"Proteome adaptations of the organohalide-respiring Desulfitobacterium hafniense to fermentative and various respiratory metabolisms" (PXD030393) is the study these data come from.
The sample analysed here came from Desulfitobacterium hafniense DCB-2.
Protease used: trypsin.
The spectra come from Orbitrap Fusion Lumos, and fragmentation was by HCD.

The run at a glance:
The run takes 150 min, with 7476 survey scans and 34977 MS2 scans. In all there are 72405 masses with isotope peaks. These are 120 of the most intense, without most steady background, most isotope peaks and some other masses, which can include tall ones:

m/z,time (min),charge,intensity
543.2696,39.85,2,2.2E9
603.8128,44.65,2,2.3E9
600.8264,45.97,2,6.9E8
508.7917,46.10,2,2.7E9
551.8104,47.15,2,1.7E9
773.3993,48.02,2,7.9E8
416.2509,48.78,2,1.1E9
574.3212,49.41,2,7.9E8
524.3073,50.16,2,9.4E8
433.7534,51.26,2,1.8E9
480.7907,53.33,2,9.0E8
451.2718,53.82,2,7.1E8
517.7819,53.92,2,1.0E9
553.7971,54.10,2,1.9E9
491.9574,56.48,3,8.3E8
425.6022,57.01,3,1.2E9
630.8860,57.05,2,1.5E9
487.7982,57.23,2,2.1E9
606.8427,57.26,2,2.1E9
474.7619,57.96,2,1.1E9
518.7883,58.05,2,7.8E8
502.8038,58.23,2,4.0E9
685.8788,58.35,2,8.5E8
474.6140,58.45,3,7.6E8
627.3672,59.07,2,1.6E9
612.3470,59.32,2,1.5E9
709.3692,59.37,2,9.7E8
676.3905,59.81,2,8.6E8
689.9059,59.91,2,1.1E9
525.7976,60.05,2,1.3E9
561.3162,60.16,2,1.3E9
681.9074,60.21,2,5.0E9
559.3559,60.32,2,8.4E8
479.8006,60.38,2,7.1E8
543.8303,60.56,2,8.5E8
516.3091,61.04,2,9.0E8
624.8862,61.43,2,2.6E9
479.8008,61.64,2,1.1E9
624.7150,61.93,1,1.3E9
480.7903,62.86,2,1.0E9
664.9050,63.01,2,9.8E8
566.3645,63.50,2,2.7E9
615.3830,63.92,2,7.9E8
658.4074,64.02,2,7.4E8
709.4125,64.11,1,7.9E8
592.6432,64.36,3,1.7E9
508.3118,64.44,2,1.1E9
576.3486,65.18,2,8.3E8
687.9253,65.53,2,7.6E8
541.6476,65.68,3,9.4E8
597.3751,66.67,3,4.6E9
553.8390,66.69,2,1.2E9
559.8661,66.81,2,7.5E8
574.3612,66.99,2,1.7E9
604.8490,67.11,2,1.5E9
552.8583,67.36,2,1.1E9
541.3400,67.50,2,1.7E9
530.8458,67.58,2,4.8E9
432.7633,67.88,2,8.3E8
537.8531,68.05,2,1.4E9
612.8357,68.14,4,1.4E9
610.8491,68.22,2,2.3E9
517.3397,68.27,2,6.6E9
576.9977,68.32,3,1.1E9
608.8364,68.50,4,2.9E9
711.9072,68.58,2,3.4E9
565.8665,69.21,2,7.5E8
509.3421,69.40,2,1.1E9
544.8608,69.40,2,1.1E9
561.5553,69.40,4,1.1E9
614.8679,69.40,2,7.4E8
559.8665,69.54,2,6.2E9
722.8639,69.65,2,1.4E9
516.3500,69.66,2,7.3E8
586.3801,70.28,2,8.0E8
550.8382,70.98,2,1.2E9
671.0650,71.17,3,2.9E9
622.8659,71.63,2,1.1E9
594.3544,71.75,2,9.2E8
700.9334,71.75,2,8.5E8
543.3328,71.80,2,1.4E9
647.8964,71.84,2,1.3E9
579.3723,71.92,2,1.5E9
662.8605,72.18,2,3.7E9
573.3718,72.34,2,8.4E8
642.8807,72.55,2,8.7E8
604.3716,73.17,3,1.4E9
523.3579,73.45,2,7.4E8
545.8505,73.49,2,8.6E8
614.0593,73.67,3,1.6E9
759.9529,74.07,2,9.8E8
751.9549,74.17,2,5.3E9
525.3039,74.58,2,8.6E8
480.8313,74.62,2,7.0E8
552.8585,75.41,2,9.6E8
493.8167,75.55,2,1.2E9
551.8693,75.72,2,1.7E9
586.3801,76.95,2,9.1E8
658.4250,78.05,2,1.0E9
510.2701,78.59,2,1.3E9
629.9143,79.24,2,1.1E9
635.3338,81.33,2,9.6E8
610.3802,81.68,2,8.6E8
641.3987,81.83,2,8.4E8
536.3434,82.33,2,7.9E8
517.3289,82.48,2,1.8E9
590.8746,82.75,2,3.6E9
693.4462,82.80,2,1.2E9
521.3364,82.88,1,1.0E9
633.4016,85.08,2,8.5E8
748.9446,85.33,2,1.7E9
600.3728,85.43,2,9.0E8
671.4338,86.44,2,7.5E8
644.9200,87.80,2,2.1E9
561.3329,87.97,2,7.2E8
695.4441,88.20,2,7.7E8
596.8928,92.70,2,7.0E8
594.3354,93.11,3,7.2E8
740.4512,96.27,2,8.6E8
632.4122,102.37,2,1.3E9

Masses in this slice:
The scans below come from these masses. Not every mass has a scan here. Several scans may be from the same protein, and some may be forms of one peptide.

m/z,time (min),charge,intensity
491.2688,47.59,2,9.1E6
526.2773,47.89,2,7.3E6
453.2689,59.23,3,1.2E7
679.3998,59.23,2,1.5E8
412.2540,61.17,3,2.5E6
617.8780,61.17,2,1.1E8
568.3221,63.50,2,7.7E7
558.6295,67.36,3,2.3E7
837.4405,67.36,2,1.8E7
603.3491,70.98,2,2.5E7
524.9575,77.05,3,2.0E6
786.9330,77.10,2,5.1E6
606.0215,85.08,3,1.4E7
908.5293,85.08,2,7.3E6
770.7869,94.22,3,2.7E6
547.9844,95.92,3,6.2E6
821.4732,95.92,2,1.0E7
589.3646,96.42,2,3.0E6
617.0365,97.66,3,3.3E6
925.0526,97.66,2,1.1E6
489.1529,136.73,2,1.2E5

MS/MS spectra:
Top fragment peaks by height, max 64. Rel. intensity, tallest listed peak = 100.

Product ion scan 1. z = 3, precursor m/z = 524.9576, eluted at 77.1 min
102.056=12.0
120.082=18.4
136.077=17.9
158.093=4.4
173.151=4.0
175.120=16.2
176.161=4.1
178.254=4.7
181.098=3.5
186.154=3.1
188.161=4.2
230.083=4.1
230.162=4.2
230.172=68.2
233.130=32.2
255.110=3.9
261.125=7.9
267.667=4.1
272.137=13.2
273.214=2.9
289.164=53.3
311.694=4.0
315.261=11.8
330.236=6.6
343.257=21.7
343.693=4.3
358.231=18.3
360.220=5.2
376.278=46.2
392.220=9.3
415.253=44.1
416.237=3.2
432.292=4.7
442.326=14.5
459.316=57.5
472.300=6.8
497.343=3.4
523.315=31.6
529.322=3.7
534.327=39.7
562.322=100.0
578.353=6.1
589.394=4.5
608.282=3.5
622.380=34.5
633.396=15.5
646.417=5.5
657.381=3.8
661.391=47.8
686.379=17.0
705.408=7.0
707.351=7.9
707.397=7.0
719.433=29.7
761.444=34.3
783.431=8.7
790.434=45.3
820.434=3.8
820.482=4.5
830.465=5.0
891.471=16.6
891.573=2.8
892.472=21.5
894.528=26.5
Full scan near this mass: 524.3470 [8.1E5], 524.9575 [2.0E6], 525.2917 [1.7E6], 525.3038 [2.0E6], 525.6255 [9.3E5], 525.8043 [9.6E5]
Best hit: (+229.16)-QGFVEPYM(+15.99)K(+229.16)
Reliability: 99%
Also possible: none close
Fragment matches:
m/z 376.278: y1
m/z 523.315: y2
m/z 686.379: y3
m/z 343.693: y3^2
m/z 783.431: y4
m/z 392.220: y4^2
m/z 358.231: b1
m/z 415.253: b2
m/z 562.322: b3
m/z 661.391: b4
m/z 790.434: b5
m/z 459.316: y2-CH4SO
m/z 622.380: y3-CH4SO
m/z 311.694: y3-CH4SO^2
m/z 719.433: y4-CH4SO
m/z 360.220: y4-CH4SO^2
m/z 330.236: a1
m/z 534.327: a3
m/z 633.396: a4
m/z 233.130: int(PY-CO)
m/z 261.125: int(PY)
m/z 102.056: imm E
m/z 120.082: imm F
m/z 136.077: imm Y
m/z 230.172: tag ion

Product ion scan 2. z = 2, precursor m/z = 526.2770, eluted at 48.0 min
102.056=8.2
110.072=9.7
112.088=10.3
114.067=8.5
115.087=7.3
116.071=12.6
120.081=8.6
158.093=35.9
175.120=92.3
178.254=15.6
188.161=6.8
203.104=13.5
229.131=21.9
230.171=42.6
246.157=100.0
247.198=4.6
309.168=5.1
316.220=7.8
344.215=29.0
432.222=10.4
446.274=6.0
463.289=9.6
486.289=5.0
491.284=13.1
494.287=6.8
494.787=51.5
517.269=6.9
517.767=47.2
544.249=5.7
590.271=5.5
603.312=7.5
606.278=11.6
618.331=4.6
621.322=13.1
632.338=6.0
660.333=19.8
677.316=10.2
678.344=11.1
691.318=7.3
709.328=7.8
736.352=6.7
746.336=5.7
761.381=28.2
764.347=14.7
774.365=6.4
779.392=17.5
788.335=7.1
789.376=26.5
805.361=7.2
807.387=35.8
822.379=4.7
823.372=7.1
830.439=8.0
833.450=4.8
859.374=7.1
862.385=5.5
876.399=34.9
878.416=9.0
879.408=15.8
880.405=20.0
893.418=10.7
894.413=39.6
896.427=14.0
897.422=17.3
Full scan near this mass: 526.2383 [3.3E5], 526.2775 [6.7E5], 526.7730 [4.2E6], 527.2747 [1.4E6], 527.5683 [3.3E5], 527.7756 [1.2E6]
Best hit: (+229.16)-SC(+57.02)EASLR
Reliability: 95%
Also possible: none close
Fragment matches:
m/z 175.120: y1
m/z 446.274: y4
m/z 606.278: b3
m/z 677.316: b4
m/z 764.347: b5
m/z 158.093: y1-NH3
m/z 746.336: b5-H2O
m/z 736.352: a5
m/z 517.269: prec-H2O^2
m/z 517.767: prec-NH3^2
m/z 102.056: imm E
m/z 112.088: imm R-NH3
m/z 230.171: tag ion

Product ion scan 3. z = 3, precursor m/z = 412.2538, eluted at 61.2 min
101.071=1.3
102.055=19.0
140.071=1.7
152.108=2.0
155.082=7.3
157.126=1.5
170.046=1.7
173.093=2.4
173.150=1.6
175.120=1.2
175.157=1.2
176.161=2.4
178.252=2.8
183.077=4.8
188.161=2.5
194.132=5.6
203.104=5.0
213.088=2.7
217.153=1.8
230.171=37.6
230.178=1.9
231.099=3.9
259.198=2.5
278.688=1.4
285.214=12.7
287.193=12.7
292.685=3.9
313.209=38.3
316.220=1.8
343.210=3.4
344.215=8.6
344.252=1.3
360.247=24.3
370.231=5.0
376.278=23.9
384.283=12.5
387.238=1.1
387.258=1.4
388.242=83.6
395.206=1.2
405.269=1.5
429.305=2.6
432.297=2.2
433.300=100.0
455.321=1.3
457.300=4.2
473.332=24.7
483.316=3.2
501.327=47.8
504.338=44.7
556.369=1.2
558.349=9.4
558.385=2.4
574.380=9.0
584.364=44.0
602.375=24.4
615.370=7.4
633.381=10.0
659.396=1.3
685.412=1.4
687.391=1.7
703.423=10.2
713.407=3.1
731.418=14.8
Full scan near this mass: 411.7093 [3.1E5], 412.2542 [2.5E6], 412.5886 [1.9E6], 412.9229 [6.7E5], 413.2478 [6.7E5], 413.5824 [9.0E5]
Best hit: (+229.16)-GTLTEAGK(+229.16)
Reliability: 99%
Also possible: none close
Fragment matches:
m/z 376.278: y1
m/z 433.300: y2
m/z 217.153: y2^2
m/z 504.338: y3
m/z 633.381: y4
m/z 287.193: b1
m/z 388.242: b2
m/z 501.327: b3
m/z 602.375: b4
m/z 731.418: b5
m/z 615.370: y4-H2O
m/z 370.231: b2-H2O
m/z 483.316: b3-H2O
m/z 584.364: b4-H2O
m/z 713.407: b5-H2O
m/z 259.198: a1
m/z 360.247: a2
m/z 473.332: a3
m/z 574.380: a4
m/z 703.423: a5
m/z 203.104: int(TE-CO)
m/z 213.088: int(TE-H2O)
m/z 231.099: int(TE)
m/z 102.055: imm E
m/z 230.171: tag ion

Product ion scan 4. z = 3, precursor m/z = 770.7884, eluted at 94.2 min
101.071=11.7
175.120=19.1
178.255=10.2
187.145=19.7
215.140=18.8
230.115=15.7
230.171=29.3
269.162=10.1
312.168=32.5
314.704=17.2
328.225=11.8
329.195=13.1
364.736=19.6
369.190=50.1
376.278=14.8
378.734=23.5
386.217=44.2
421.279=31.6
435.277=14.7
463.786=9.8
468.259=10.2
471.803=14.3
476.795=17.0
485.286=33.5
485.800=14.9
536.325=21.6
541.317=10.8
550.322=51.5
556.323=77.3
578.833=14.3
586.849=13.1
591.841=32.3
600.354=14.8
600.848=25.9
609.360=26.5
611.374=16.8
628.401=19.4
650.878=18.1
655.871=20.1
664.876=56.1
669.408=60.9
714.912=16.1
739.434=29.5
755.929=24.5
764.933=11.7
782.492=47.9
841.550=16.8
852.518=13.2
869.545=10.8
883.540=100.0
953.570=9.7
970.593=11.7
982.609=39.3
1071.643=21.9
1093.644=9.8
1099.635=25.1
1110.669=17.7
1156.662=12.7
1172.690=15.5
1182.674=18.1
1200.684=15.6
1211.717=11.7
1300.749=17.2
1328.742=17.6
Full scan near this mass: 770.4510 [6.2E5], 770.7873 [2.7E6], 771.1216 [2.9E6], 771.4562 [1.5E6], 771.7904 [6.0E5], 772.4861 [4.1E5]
Best hit: (+229.16)-RIEQLTETQVTLIAVGPGR
Reliability: 99%
Also possible: none close
Fragment matches:
m/z 175.120: y1
m/z 329.195: y3
m/z 386.217: y4
m/z 485.286: y5
m/z 556.323: y6
m/z 669.408: y7
m/z 782.492: y8
m/z 883.540: y9
m/z 982.609: y10
m/z 1110.669: y11
m/z 1211.717: y12
m/z 628.401: b3
m/z 314.704: b3^2
m/z 378.734: b4^2
m/z 869.545: b5
m/z 435.277: b5^2
m/z 970.593: b6
m/z 485.800: b6^2
m/z 1099.635: b7
m/z 550.322: b7^2
m/z 1200.684: b8
m/z 600.848: b8^2
m/z 1328.742: b9
m/z 664.876: b9^2
m/z 764.933: b11^2
m/z 312.168: y3-NH3
m/z 369.190: y4-NH3
m/z 468.259: y5-NH3
m/z 1093.644: y11-NH3
m/z 611.374: b3-NH3
m/z 739.434: b4-NH3
m/z 852.518: b5-NH3
m/z 953.570: b6-NH3
m/z 476.795: b6-H2O^2
m/z 541.317: b7-H2O^2
m/z 1182.674: b8-H2O
m/z 591.841: b8-H2O^2
m/z 655.871: b9-H2O^2
m/z 755.929: b11-H2O^2
m/z 841.550: a5
m/z 1071.643: a7
m/z 1172.690: a8
m/z 1300.749: a9
m/z 187.145: int(LT-CO)
m/z 215.140: int(LT)
m/z 230.115: int(TQ)
m/z 328.225: int(TLI)
m/z 101.071: imm Q
m/z 230.171: tag ion

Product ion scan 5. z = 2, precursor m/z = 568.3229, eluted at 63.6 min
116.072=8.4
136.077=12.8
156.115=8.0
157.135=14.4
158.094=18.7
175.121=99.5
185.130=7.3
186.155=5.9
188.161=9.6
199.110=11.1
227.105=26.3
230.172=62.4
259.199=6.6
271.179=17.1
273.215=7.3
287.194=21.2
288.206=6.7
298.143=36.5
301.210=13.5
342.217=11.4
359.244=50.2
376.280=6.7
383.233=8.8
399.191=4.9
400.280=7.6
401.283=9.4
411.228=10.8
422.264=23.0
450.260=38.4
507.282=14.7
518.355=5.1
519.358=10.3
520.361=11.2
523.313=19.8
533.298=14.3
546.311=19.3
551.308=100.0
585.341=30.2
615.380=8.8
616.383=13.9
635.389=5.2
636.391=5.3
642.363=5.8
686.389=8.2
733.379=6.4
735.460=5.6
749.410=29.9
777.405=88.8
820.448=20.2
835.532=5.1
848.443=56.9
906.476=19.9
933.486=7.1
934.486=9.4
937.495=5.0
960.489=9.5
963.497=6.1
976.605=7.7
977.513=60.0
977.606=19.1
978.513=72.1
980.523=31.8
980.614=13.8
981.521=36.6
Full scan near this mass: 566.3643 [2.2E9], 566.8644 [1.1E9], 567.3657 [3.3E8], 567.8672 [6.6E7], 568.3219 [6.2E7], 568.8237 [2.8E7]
Best hit: (+229.16)-GYTPEAIR
Reliability: 99%
Also possible: none close
Fragment matches:
m/z 175.121: y1
m/z 288.206: y2
m/z 359.244: y3
m/z 585.341: y5
m/z 686.389: y6
m/z 287.194: b1
m/z 450.260: b2
m/z 551.308: b3
m/z 777.405: b5
m/z 848.443: b6
m/z 158.094: y1-NH3
m/z 271.179: y2-NH3
m/z 342.217: y3-NH3
m/z 533.298: b3-H2O
m/z 259.199: a1
m/z 422.264: a2
m/z 523.313: a3
m/z 749.410: a5
m/z 820.448: a6
m/z 157.135: int(AI-CO)
m/z 185.130: int(AI)
m/z 199.110: int(TP)
m/z 227.105: int(PE)
m/z 298.143: int(PEA)
m/z 399.191: int(TPEA)
m/z 411.228: int(PEAI)
m/z 136.077: imm Y
m/z 230.172: tag ion

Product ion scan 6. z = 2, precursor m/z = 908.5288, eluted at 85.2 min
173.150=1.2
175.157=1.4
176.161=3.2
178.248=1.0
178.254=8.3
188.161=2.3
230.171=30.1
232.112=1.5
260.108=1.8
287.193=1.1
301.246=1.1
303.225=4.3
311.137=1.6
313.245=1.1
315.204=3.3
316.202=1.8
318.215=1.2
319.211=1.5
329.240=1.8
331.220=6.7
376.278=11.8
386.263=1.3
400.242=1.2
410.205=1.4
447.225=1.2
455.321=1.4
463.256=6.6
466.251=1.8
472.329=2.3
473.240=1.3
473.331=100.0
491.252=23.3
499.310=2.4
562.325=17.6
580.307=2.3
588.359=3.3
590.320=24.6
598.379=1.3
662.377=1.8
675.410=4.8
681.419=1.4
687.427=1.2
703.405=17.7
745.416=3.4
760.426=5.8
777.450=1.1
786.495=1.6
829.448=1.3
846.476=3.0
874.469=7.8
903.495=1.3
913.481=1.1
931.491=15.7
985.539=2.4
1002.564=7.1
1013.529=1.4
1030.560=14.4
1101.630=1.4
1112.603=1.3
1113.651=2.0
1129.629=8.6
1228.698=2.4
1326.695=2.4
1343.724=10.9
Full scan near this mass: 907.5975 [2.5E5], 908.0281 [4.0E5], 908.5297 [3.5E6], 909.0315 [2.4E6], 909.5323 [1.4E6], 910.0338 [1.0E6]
Best hit: (+229.16)-TC(+57.02)VIGNGVVVDPK(+229.16)
Reliability: 99%
Also possible: none close
Fragment matches:
m/z 376.278: y1
m/z 473.331: y2
m/z 588.359: y3
m/z 687.427: y4
m/z 786.495: y5
m/z 1113.651: y9
m/z 331.220: b1
m/z 491.252: b2
m/z 590.320: b3
m/z 703.405: b4
m/z 760.426: b5
m/z 874.469: b6
m/z 931.491: b7
m/z 1030.560: b8
m/z 1129.629: b9
m/z 1228.698: b10
m/z 1343.724: b11
m/z 455.321: y2-H2O
m/z 473.240: b2-H2O
m/z 913.481: b7-H2O
m/z 1013.529: b8-NH3
m/z 1112.603: b9-NH3
m/z 1326.695: b11-NH3
m/z 303.225: a1
m/z 463.256: a2
m/z 562.325: a3
m/z 675.410: a4
m/z 846.476: a6
m/z 903.495: a7
m/z 1002.564: a8
m/z 1101.630: a9
m/z 232.112: int(C(+57.02)V-CO)
m/z 260.108: int(C(+57.02)V)
m/z 230.171: tag ion

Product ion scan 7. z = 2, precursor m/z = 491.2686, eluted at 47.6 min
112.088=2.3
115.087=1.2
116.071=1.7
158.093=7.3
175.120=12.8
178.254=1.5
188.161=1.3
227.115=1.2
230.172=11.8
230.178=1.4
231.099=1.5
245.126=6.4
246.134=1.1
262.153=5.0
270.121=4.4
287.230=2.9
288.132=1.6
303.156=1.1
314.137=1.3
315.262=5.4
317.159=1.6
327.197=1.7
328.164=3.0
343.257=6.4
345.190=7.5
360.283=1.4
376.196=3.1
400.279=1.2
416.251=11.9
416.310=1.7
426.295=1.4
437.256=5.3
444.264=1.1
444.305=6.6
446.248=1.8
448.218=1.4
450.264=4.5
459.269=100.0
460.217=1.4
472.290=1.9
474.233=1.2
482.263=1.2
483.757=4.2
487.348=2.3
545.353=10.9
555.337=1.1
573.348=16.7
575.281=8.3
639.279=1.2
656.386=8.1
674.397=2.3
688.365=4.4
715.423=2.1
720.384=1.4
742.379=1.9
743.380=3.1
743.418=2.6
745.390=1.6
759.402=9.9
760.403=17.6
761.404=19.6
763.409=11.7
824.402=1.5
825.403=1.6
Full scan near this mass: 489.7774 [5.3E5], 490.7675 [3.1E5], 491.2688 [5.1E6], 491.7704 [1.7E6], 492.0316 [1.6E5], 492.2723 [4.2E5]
Best hit: unidentified

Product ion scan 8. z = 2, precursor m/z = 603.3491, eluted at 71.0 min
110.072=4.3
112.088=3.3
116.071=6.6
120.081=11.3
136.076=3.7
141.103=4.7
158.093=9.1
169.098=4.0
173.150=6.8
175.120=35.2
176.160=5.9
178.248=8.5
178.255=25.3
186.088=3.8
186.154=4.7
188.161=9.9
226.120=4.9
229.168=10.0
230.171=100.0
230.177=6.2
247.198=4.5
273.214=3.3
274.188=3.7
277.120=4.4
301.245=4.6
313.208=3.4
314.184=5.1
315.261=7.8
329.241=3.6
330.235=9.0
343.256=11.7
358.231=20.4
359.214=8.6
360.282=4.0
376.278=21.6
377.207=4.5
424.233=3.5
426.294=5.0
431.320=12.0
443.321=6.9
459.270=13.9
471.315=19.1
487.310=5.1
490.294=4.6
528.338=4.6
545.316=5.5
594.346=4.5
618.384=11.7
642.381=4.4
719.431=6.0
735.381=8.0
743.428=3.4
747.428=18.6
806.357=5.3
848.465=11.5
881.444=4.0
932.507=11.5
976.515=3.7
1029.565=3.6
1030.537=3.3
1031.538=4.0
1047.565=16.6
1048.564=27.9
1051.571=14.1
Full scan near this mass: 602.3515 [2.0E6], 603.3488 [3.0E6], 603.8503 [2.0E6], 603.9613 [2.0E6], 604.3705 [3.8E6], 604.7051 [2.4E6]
Best hit: (+229.16)-QIFEQGVR
Reliability: 99%
Also possible: none close
Fragment matches:
m/z 175.120: y1
m/z 274.188: y2
m/z 459.270: y4
m/z 735.381: y6
m/z 848.465: y7
m/z 358.231: b1
m/z 471.315: b2
m/z 618.384: b3
m/z 747.428: b4
m/z 932.507: b6
m/z 158.093: y1-NH3
m/z 314.184: y3-NH3
m/z 330.235: a1
m/z 443.321: a2
m/z 719.431: a4
m/z 594.346: prec-H2O^2
m/z 112.088: imm R-NH3
m/z 120.081: imm F
m/z 230.171: tag ion

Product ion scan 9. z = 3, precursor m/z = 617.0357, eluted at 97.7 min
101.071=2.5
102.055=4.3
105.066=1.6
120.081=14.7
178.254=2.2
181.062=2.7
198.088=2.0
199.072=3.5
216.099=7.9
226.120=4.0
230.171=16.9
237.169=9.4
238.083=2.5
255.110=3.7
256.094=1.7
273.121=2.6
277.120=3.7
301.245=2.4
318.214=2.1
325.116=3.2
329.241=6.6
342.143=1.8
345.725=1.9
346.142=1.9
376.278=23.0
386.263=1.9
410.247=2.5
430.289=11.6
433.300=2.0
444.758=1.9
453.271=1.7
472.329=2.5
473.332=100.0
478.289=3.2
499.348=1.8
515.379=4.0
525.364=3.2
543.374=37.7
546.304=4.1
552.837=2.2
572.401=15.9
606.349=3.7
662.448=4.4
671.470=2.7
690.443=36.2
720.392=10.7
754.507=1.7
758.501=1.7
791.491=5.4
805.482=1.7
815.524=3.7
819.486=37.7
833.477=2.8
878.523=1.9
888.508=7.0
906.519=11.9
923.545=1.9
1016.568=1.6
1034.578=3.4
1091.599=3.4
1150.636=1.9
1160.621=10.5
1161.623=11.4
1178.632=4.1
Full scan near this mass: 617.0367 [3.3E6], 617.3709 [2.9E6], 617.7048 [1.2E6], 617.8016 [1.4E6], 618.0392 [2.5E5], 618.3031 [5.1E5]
Best hit: (+229.16)-VTLFESQGSVVPK(+229.16)
Reliability: 99%
Also possible: none close
Fragment matches:
m/z 376.278: y1
m/z 473.332: y2
m/z 237.169: y2^2
m/z 572.401: y3
m/z 671.470: y4
m/z 758.501: y5
m/z 815.524: y6
m/z 329.241: b1
m/z 430.289: b2
m/z 543.374: b3
m/z 690.443: b4
m/z 819.486: b5
m/z 906.519: b6
m/z 1034.578: b7
m/z 1091.599: b8
m/z 1178.632: b9
m/z 525.364: b3-H2O
m/z 888.508: b6-H2O
m/z 1016.568: b7-H2O
m/z 1160.621: b9-H2O
m/z 301.245: a1
m/z 515.379: a3
m/z 662.448: a4
m/z 791.491: a5
m/z 878.523: a6
m/z 1150.636: a9
m/z 198.088: int(SQ-H2O)
m/z 216.099: int(SQ)
m/z 255.110: int(SQG-H2O)
m/z 273.121: int(SQG)
m/z 277.120: int(FE)
m/z 101.071: imm Q
m/z 102.055: imm E
m/z 120.081: imm F
m/z 230.171: tag ion
m/z 1161.623: b9-H2O+i

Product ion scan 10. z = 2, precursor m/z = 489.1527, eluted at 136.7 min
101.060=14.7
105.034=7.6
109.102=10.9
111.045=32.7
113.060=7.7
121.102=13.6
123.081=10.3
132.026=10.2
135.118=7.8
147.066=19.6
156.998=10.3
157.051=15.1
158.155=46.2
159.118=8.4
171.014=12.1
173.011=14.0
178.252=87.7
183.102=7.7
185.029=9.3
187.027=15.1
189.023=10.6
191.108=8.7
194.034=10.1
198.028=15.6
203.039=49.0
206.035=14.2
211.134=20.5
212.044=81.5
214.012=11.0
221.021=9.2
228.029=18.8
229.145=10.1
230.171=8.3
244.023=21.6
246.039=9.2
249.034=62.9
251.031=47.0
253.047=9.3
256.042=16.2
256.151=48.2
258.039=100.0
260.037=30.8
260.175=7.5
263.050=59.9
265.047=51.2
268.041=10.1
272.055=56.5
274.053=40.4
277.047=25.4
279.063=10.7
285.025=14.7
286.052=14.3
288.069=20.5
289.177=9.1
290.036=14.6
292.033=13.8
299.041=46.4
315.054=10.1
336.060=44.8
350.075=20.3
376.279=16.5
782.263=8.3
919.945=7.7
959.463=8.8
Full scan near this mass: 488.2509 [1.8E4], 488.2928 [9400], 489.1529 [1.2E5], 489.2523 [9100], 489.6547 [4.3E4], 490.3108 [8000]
Best hit: unknown

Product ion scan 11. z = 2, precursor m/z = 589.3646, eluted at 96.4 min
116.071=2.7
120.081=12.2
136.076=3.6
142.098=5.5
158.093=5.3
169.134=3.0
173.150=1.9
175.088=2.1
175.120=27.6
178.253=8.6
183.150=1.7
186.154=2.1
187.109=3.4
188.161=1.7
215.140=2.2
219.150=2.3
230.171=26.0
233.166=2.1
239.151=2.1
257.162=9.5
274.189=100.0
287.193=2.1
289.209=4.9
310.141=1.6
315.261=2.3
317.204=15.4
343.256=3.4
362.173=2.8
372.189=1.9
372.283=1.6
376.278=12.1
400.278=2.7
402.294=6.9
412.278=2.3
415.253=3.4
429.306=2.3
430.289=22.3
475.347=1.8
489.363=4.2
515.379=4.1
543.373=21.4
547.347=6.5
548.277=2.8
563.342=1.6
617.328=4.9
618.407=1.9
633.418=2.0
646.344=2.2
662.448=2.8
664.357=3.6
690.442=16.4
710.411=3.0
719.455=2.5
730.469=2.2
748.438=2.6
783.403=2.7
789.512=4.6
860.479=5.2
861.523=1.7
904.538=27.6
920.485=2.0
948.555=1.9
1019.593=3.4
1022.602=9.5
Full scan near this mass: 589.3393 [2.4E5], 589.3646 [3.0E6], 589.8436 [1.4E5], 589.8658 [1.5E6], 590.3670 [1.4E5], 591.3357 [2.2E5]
Best hit: (+229.16)-SIIFVDVR
Reliability: 99%
Also possible: none close
Fragment matches:
m/z 175.120: y1
m/z 274.189: y2
m/z 748.438: y6
m/z 861.523: y7
m/z 317.204: b1
m/z 430.289: b2
m/z 543.373: b3
m/z 690.442: b4
m/z 789.512: b5
m/z 904.538: b6
m/z 158.093: y1-NH3
m/z 257.162: y2-NH3
m/z 372.189: y3-NH3
m/z 412.278: b2-H2O
m/z 289.209: a1
m/z 402.294: a2
m/z 515.379: a3
m/z 662.448: a4
m/z 362.173: int(FVD)
m/z 120.081: imm F
m/z 230.171: tag ion

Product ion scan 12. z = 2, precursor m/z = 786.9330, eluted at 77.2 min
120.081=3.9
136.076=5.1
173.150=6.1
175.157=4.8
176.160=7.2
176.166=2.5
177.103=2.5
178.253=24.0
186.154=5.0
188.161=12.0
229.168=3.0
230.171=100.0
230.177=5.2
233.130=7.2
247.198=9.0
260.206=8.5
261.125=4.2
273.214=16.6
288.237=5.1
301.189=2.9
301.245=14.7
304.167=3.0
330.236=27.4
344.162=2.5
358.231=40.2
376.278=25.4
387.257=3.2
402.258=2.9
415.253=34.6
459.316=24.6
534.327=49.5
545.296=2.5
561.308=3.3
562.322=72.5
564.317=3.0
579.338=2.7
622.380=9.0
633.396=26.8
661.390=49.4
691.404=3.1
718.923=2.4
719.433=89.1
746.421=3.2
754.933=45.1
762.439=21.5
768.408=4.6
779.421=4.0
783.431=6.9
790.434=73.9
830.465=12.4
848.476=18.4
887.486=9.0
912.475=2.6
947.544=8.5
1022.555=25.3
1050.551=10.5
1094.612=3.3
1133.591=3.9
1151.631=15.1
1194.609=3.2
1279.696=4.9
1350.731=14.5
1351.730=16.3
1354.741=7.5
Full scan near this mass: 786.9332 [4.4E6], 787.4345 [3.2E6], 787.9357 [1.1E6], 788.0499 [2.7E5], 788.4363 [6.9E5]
Same neutral mass as scan 1, in a different charge state and at about the same time. Recurring here: scan 1's b1, b2, b3, b4, b5, y1 and y4.
Best hit: (+229.16)-QGFVEPYM(+15.99)K(+229.16)
Reliability: 99%
Also possible: none close
Fragment matches:
m/z 376.278: y1
m/z 783.431: y4
m/z 912.475: y5
m/z 358.231: b1
m/z 415.253: b2
m/z 562.322: b3
m/z 661.390: b4
m/z 790.434: b5
m/z 887.486: b6
m/z 1050.551: b7
m/z 459.316: y2-CH4SO
m/z 622.380: y3-CH4SO
m/z 719.433: y4-CH4SO
m/z 848.476: y5-CH4SO
m/z 947.544: y6-CH4SO
m/z 1094.612: y7-CH4SO
m/z 1151.631: y8-CH4SO
m/z 545.296: b3-NH3
m/z 1133.591: b8-CH4SO
m/z 330.236: a1
m/z 387.257: a2
m/z 534.327: a3
m/z 633.396: a4
m/z 762.439: a5
m/z 1022.555: a7
m/z 754.933: prec-CH4SO^2
m/z 233.130: int(PY-CO)
m/z 261.125: int(PY)
m/z 304.167: int(GFV)
m/z 120.081: imm F
m/z 136.076: imm Y
m/z 230.171: tag ion

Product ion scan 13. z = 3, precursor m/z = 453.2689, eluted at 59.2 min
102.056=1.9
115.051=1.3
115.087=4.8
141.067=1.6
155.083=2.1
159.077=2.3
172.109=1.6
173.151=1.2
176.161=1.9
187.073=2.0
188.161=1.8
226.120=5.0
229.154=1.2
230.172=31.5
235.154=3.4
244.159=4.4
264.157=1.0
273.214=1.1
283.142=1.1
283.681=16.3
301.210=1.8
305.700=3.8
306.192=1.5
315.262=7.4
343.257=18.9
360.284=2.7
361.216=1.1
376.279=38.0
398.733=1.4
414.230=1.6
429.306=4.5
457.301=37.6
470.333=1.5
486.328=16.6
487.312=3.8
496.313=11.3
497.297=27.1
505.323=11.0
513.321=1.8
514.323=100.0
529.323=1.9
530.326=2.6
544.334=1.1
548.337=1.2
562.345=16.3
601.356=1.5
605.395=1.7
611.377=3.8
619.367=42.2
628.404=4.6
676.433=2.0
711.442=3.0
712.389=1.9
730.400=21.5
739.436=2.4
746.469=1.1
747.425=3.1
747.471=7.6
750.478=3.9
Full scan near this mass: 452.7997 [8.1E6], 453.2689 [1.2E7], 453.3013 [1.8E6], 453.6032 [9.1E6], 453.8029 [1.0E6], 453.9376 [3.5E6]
Best hit: (+229.16)-LNGPQGGEK(+229.16)
Reliability: 99%
Also possible: none close
Fragment matches:
m/z 376.279: y1
m/z 505.323: y2
m/z 562.345: y3
m/z 619.367: y4
m/z 747.425: y5
m/z 343.257: b1
m/z 457.301: b2
m/z 514.323: b3
m/z 611.377: b4
m/z 739.436: b5
m/z 487.312: y2-H2O
m/z 244.159: y2-H2O^2
m/z 544.334: y3-H2O
m/z 601.356: y4-H2O
m/z 730.400: y5-NH3
m/z 414.230: y6-NH3^2
m/z 496.313: b3-H2O
m/z 497.297: b3-NH3
m/z 315.262: a1
m/z 429.306: a2
m/z 486.328: a3
m/z 711.442: a5
m/z 115.051: int(GG)
m/z 155.083: int(GP)
m/z 159.077: int(GE-CO)
m/z 187.073: int(GE)
m/z 226.120: int(PQ)
m/z 283.142: int(GPQ)
m/z 102.056: imm E
m/z 230.172: tag ion

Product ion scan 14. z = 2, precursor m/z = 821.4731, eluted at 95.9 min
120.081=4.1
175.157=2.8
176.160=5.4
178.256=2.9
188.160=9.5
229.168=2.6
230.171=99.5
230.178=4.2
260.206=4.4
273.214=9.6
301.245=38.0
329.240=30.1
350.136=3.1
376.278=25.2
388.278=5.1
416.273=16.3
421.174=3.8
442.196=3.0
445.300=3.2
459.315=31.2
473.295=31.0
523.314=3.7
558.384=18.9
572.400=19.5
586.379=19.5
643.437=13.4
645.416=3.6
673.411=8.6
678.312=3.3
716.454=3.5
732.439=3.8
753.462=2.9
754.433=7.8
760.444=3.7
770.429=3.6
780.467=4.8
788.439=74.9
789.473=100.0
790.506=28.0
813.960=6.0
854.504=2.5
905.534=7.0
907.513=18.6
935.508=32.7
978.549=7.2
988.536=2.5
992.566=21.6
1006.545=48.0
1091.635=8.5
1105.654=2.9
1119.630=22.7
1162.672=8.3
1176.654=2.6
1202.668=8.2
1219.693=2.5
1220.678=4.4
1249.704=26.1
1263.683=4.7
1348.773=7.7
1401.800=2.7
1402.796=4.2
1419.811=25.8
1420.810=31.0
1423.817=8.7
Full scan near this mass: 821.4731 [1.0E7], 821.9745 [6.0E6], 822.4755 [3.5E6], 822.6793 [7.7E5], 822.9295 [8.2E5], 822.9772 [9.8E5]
Best hit: (+229.16)-VSGISDFALM(+15.99)K(+229.16)
Reliability: 99%
Also possible: none close
Fragment matches:
m/z 376.278: y1
m/z 523.314: y2
m/z 854.504: y5
m/z 329.240: b1
m/z 416.273: b2
m/z 473.295: b3
m/z 586.379: b4
m/z 673.411: b5
m/z 788.439: b6
m/z 935.508: b7
m/z 1006.545: b8
m/z 1119.630: b9
m/z 459.315: y2-CH4SO
m/z 572.400: y3-CH4SO
m/z 643.437: y4-CH4SO
m/z 790.506: y5-CH4SO
m/z 905.534: y6-CH4SO
m/z 992.566: y7-CH4SO
m/z 1105.654: y8-CH4SO
m/z 1162.672: y9-CH4SO
m/z 1249.704: y10-CH4SO
m/z 770.429: b6-H2O
m/z 988.536: b8-H2O
m/z 1202.668: b10-CH4SO
m/z 301.245: a1
m/z 388.278: a2
m/z 445.300: a3
m/z 558.384: a4
m/z 645.416: a5
m/z 760.444: a6
m/z 907.513: a7
m/z 978.549: a8
m/z 1091.635: a9
m/z 789.473: prec-CH4SO^2
m/z 350.136: int(SDF)
m/z 421.174: int(SDFA)
m/z 120.081: imm F
m/z 230.171: tag ion

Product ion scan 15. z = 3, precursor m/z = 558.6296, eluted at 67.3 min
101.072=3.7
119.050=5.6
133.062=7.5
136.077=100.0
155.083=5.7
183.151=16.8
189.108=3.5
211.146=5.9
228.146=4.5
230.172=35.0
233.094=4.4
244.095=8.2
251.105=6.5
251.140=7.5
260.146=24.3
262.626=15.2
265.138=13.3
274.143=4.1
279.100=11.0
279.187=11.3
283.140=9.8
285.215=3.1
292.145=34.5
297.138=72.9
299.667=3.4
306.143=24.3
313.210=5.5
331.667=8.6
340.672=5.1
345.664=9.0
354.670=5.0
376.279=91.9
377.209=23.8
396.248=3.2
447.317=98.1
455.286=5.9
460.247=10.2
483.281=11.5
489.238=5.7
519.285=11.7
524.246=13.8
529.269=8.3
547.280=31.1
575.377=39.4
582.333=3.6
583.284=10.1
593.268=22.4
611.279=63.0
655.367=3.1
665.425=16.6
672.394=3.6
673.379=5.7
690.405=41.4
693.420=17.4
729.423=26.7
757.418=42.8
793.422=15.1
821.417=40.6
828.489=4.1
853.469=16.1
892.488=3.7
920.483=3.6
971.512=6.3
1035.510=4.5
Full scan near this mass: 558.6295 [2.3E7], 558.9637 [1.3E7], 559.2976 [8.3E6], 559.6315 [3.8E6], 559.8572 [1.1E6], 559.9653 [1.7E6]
Best hit: (+229.16)-M(+15.99)M(+15.99)SPLYDQAK(+229.16)
Reliability: 99%
Also possible: none close
Fragment matches:
m/z 376.279: y1
m/z 447.317: y2
m/z 575.377: y3
m/z 690.405: y4
m/z 853.469: y5
m/z 377.209: b1
m/z 524.246: b2
m/z 611.279: b3
m/z 821.417: b5
m/z 672.394: y4-H2O
m/z 673.379: y4-NH3
m/z 460.247: b2-CH4SO
m/z 547.280: b3-CH4SO
m/z 593.268: b3-H2O
m/z 757.418: b5-CH4SO
m/z 920.483: b6-CH4SO
m/z 1035.510: b7-CH4SO
m/z 583.284: a3
m/z 793.422: a5
m/z 183.151: int(PL-CO)
m/z 211.146: int(PL)
m/z 244.095: int(DQ)
m/z 251.105: int(YD-CO)
m/z 279.100: int(YD)
m/z 489.238: int(PLYD)
m/z 101.072: imm Q
m/z 136.077: imm Y
m/z 230.172: tag ion

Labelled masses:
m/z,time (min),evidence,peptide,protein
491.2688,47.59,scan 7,unlabelled,-
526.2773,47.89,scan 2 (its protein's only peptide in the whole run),(+229.16)-SC(+57.02)EASLR,Aldo/keto reductase (B8FYJ3) (rests on one peptide)
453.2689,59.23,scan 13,(+229.16)-LNGPQGGEK(+229.16),iscS
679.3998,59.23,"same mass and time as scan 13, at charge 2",(+229.16)-LNGPQGGEK(+229.16),iscS
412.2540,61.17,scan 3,(+229.16)-GTLTEAGK(+229.16),glnS
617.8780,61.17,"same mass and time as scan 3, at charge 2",(+229.16)-GTLTEAGK(+229.16),glnS
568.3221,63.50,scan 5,(+229.16)-GYTPEAIR,glnS
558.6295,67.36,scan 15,(+229.16)-M(+15.99)M(+15.99)SPLYDQAK(+229.16),iscS
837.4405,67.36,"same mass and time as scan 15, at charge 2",(+229.16)-M(+15.99)M(+15.99)SPLYDQAK(+229.16),iscS
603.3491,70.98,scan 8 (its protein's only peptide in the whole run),(+229.16)-QIFEQGVR,DUF1934 domain-containing protein (B8G0A6) (rests on one peptide)
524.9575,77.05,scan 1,(+229.16)-QGFVEPYM(+15.99)K(+229.16),glnS
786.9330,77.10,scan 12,(+229.16)-QGFVEPYM(+15.99)K(+229.16),glnS
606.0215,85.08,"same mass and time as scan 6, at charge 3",(+229.16)-TC(+57.02)VIGNGVVVDPK(+229.16),purA
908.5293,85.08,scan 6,(+229.16)-TC(+57.02)VIGNGVVVDPK(+229.16),purA
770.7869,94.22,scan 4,(+229.16)-RIEQLTETQVTLIAVGPGR,purA
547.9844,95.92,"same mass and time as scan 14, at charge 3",(+229.16)-VSGISDFALM(+15.99)K(+229.16),purA
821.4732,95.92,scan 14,(+229.16)-VSGISDFALM(+15.99)K(+229.16),purA
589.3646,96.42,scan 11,(+229.16)-SIIFVDVR,FAD-dependent pyridine nucleotide-disulphide oxidoreductase (B8G0P9)
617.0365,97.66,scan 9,(+229.16)-VTLFESQGSVVPK(+229.16),FAD-dependent pyridine nucleotide-disulphide oxidoreductase (B8G0P9)
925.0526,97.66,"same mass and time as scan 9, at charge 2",(+229.16)-VTLFESQGSVVPK(+229.16),FAD-dependent pyridine nucleotide-disulphide oxidoreductase (B8G0P9)
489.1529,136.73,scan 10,unlabelled,-

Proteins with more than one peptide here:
- Scans 1, 3, 5 and 12: 3 peptides of Glutamine--tRNA ligase (glnS, B8G0E0). These scans cover residues 133-140, 299-306 and 490-498 of its 540 residues.
- Scans 4, 6 and 14: 3 peptides of Adenylosuccinate synthetase (purA, B8G0I5). These scans cover residues 65-77, 320-330 and 399-417 of its 427 residues.
- Scans 9 and 11: 2 peptides of FAD-dependent pyridine nucleotide-disulphide oxidoreductase (Dhaf_0250, B8G0P9). These scans cover residues 182-194 and 477-484 of its 564 residues.
- Scans 13 and 15: 2 peptides of Cysteine desulfurase IscS (iscS, B8FQR1). These scans cover residues 284-292 and 381-390 of its 400 residues.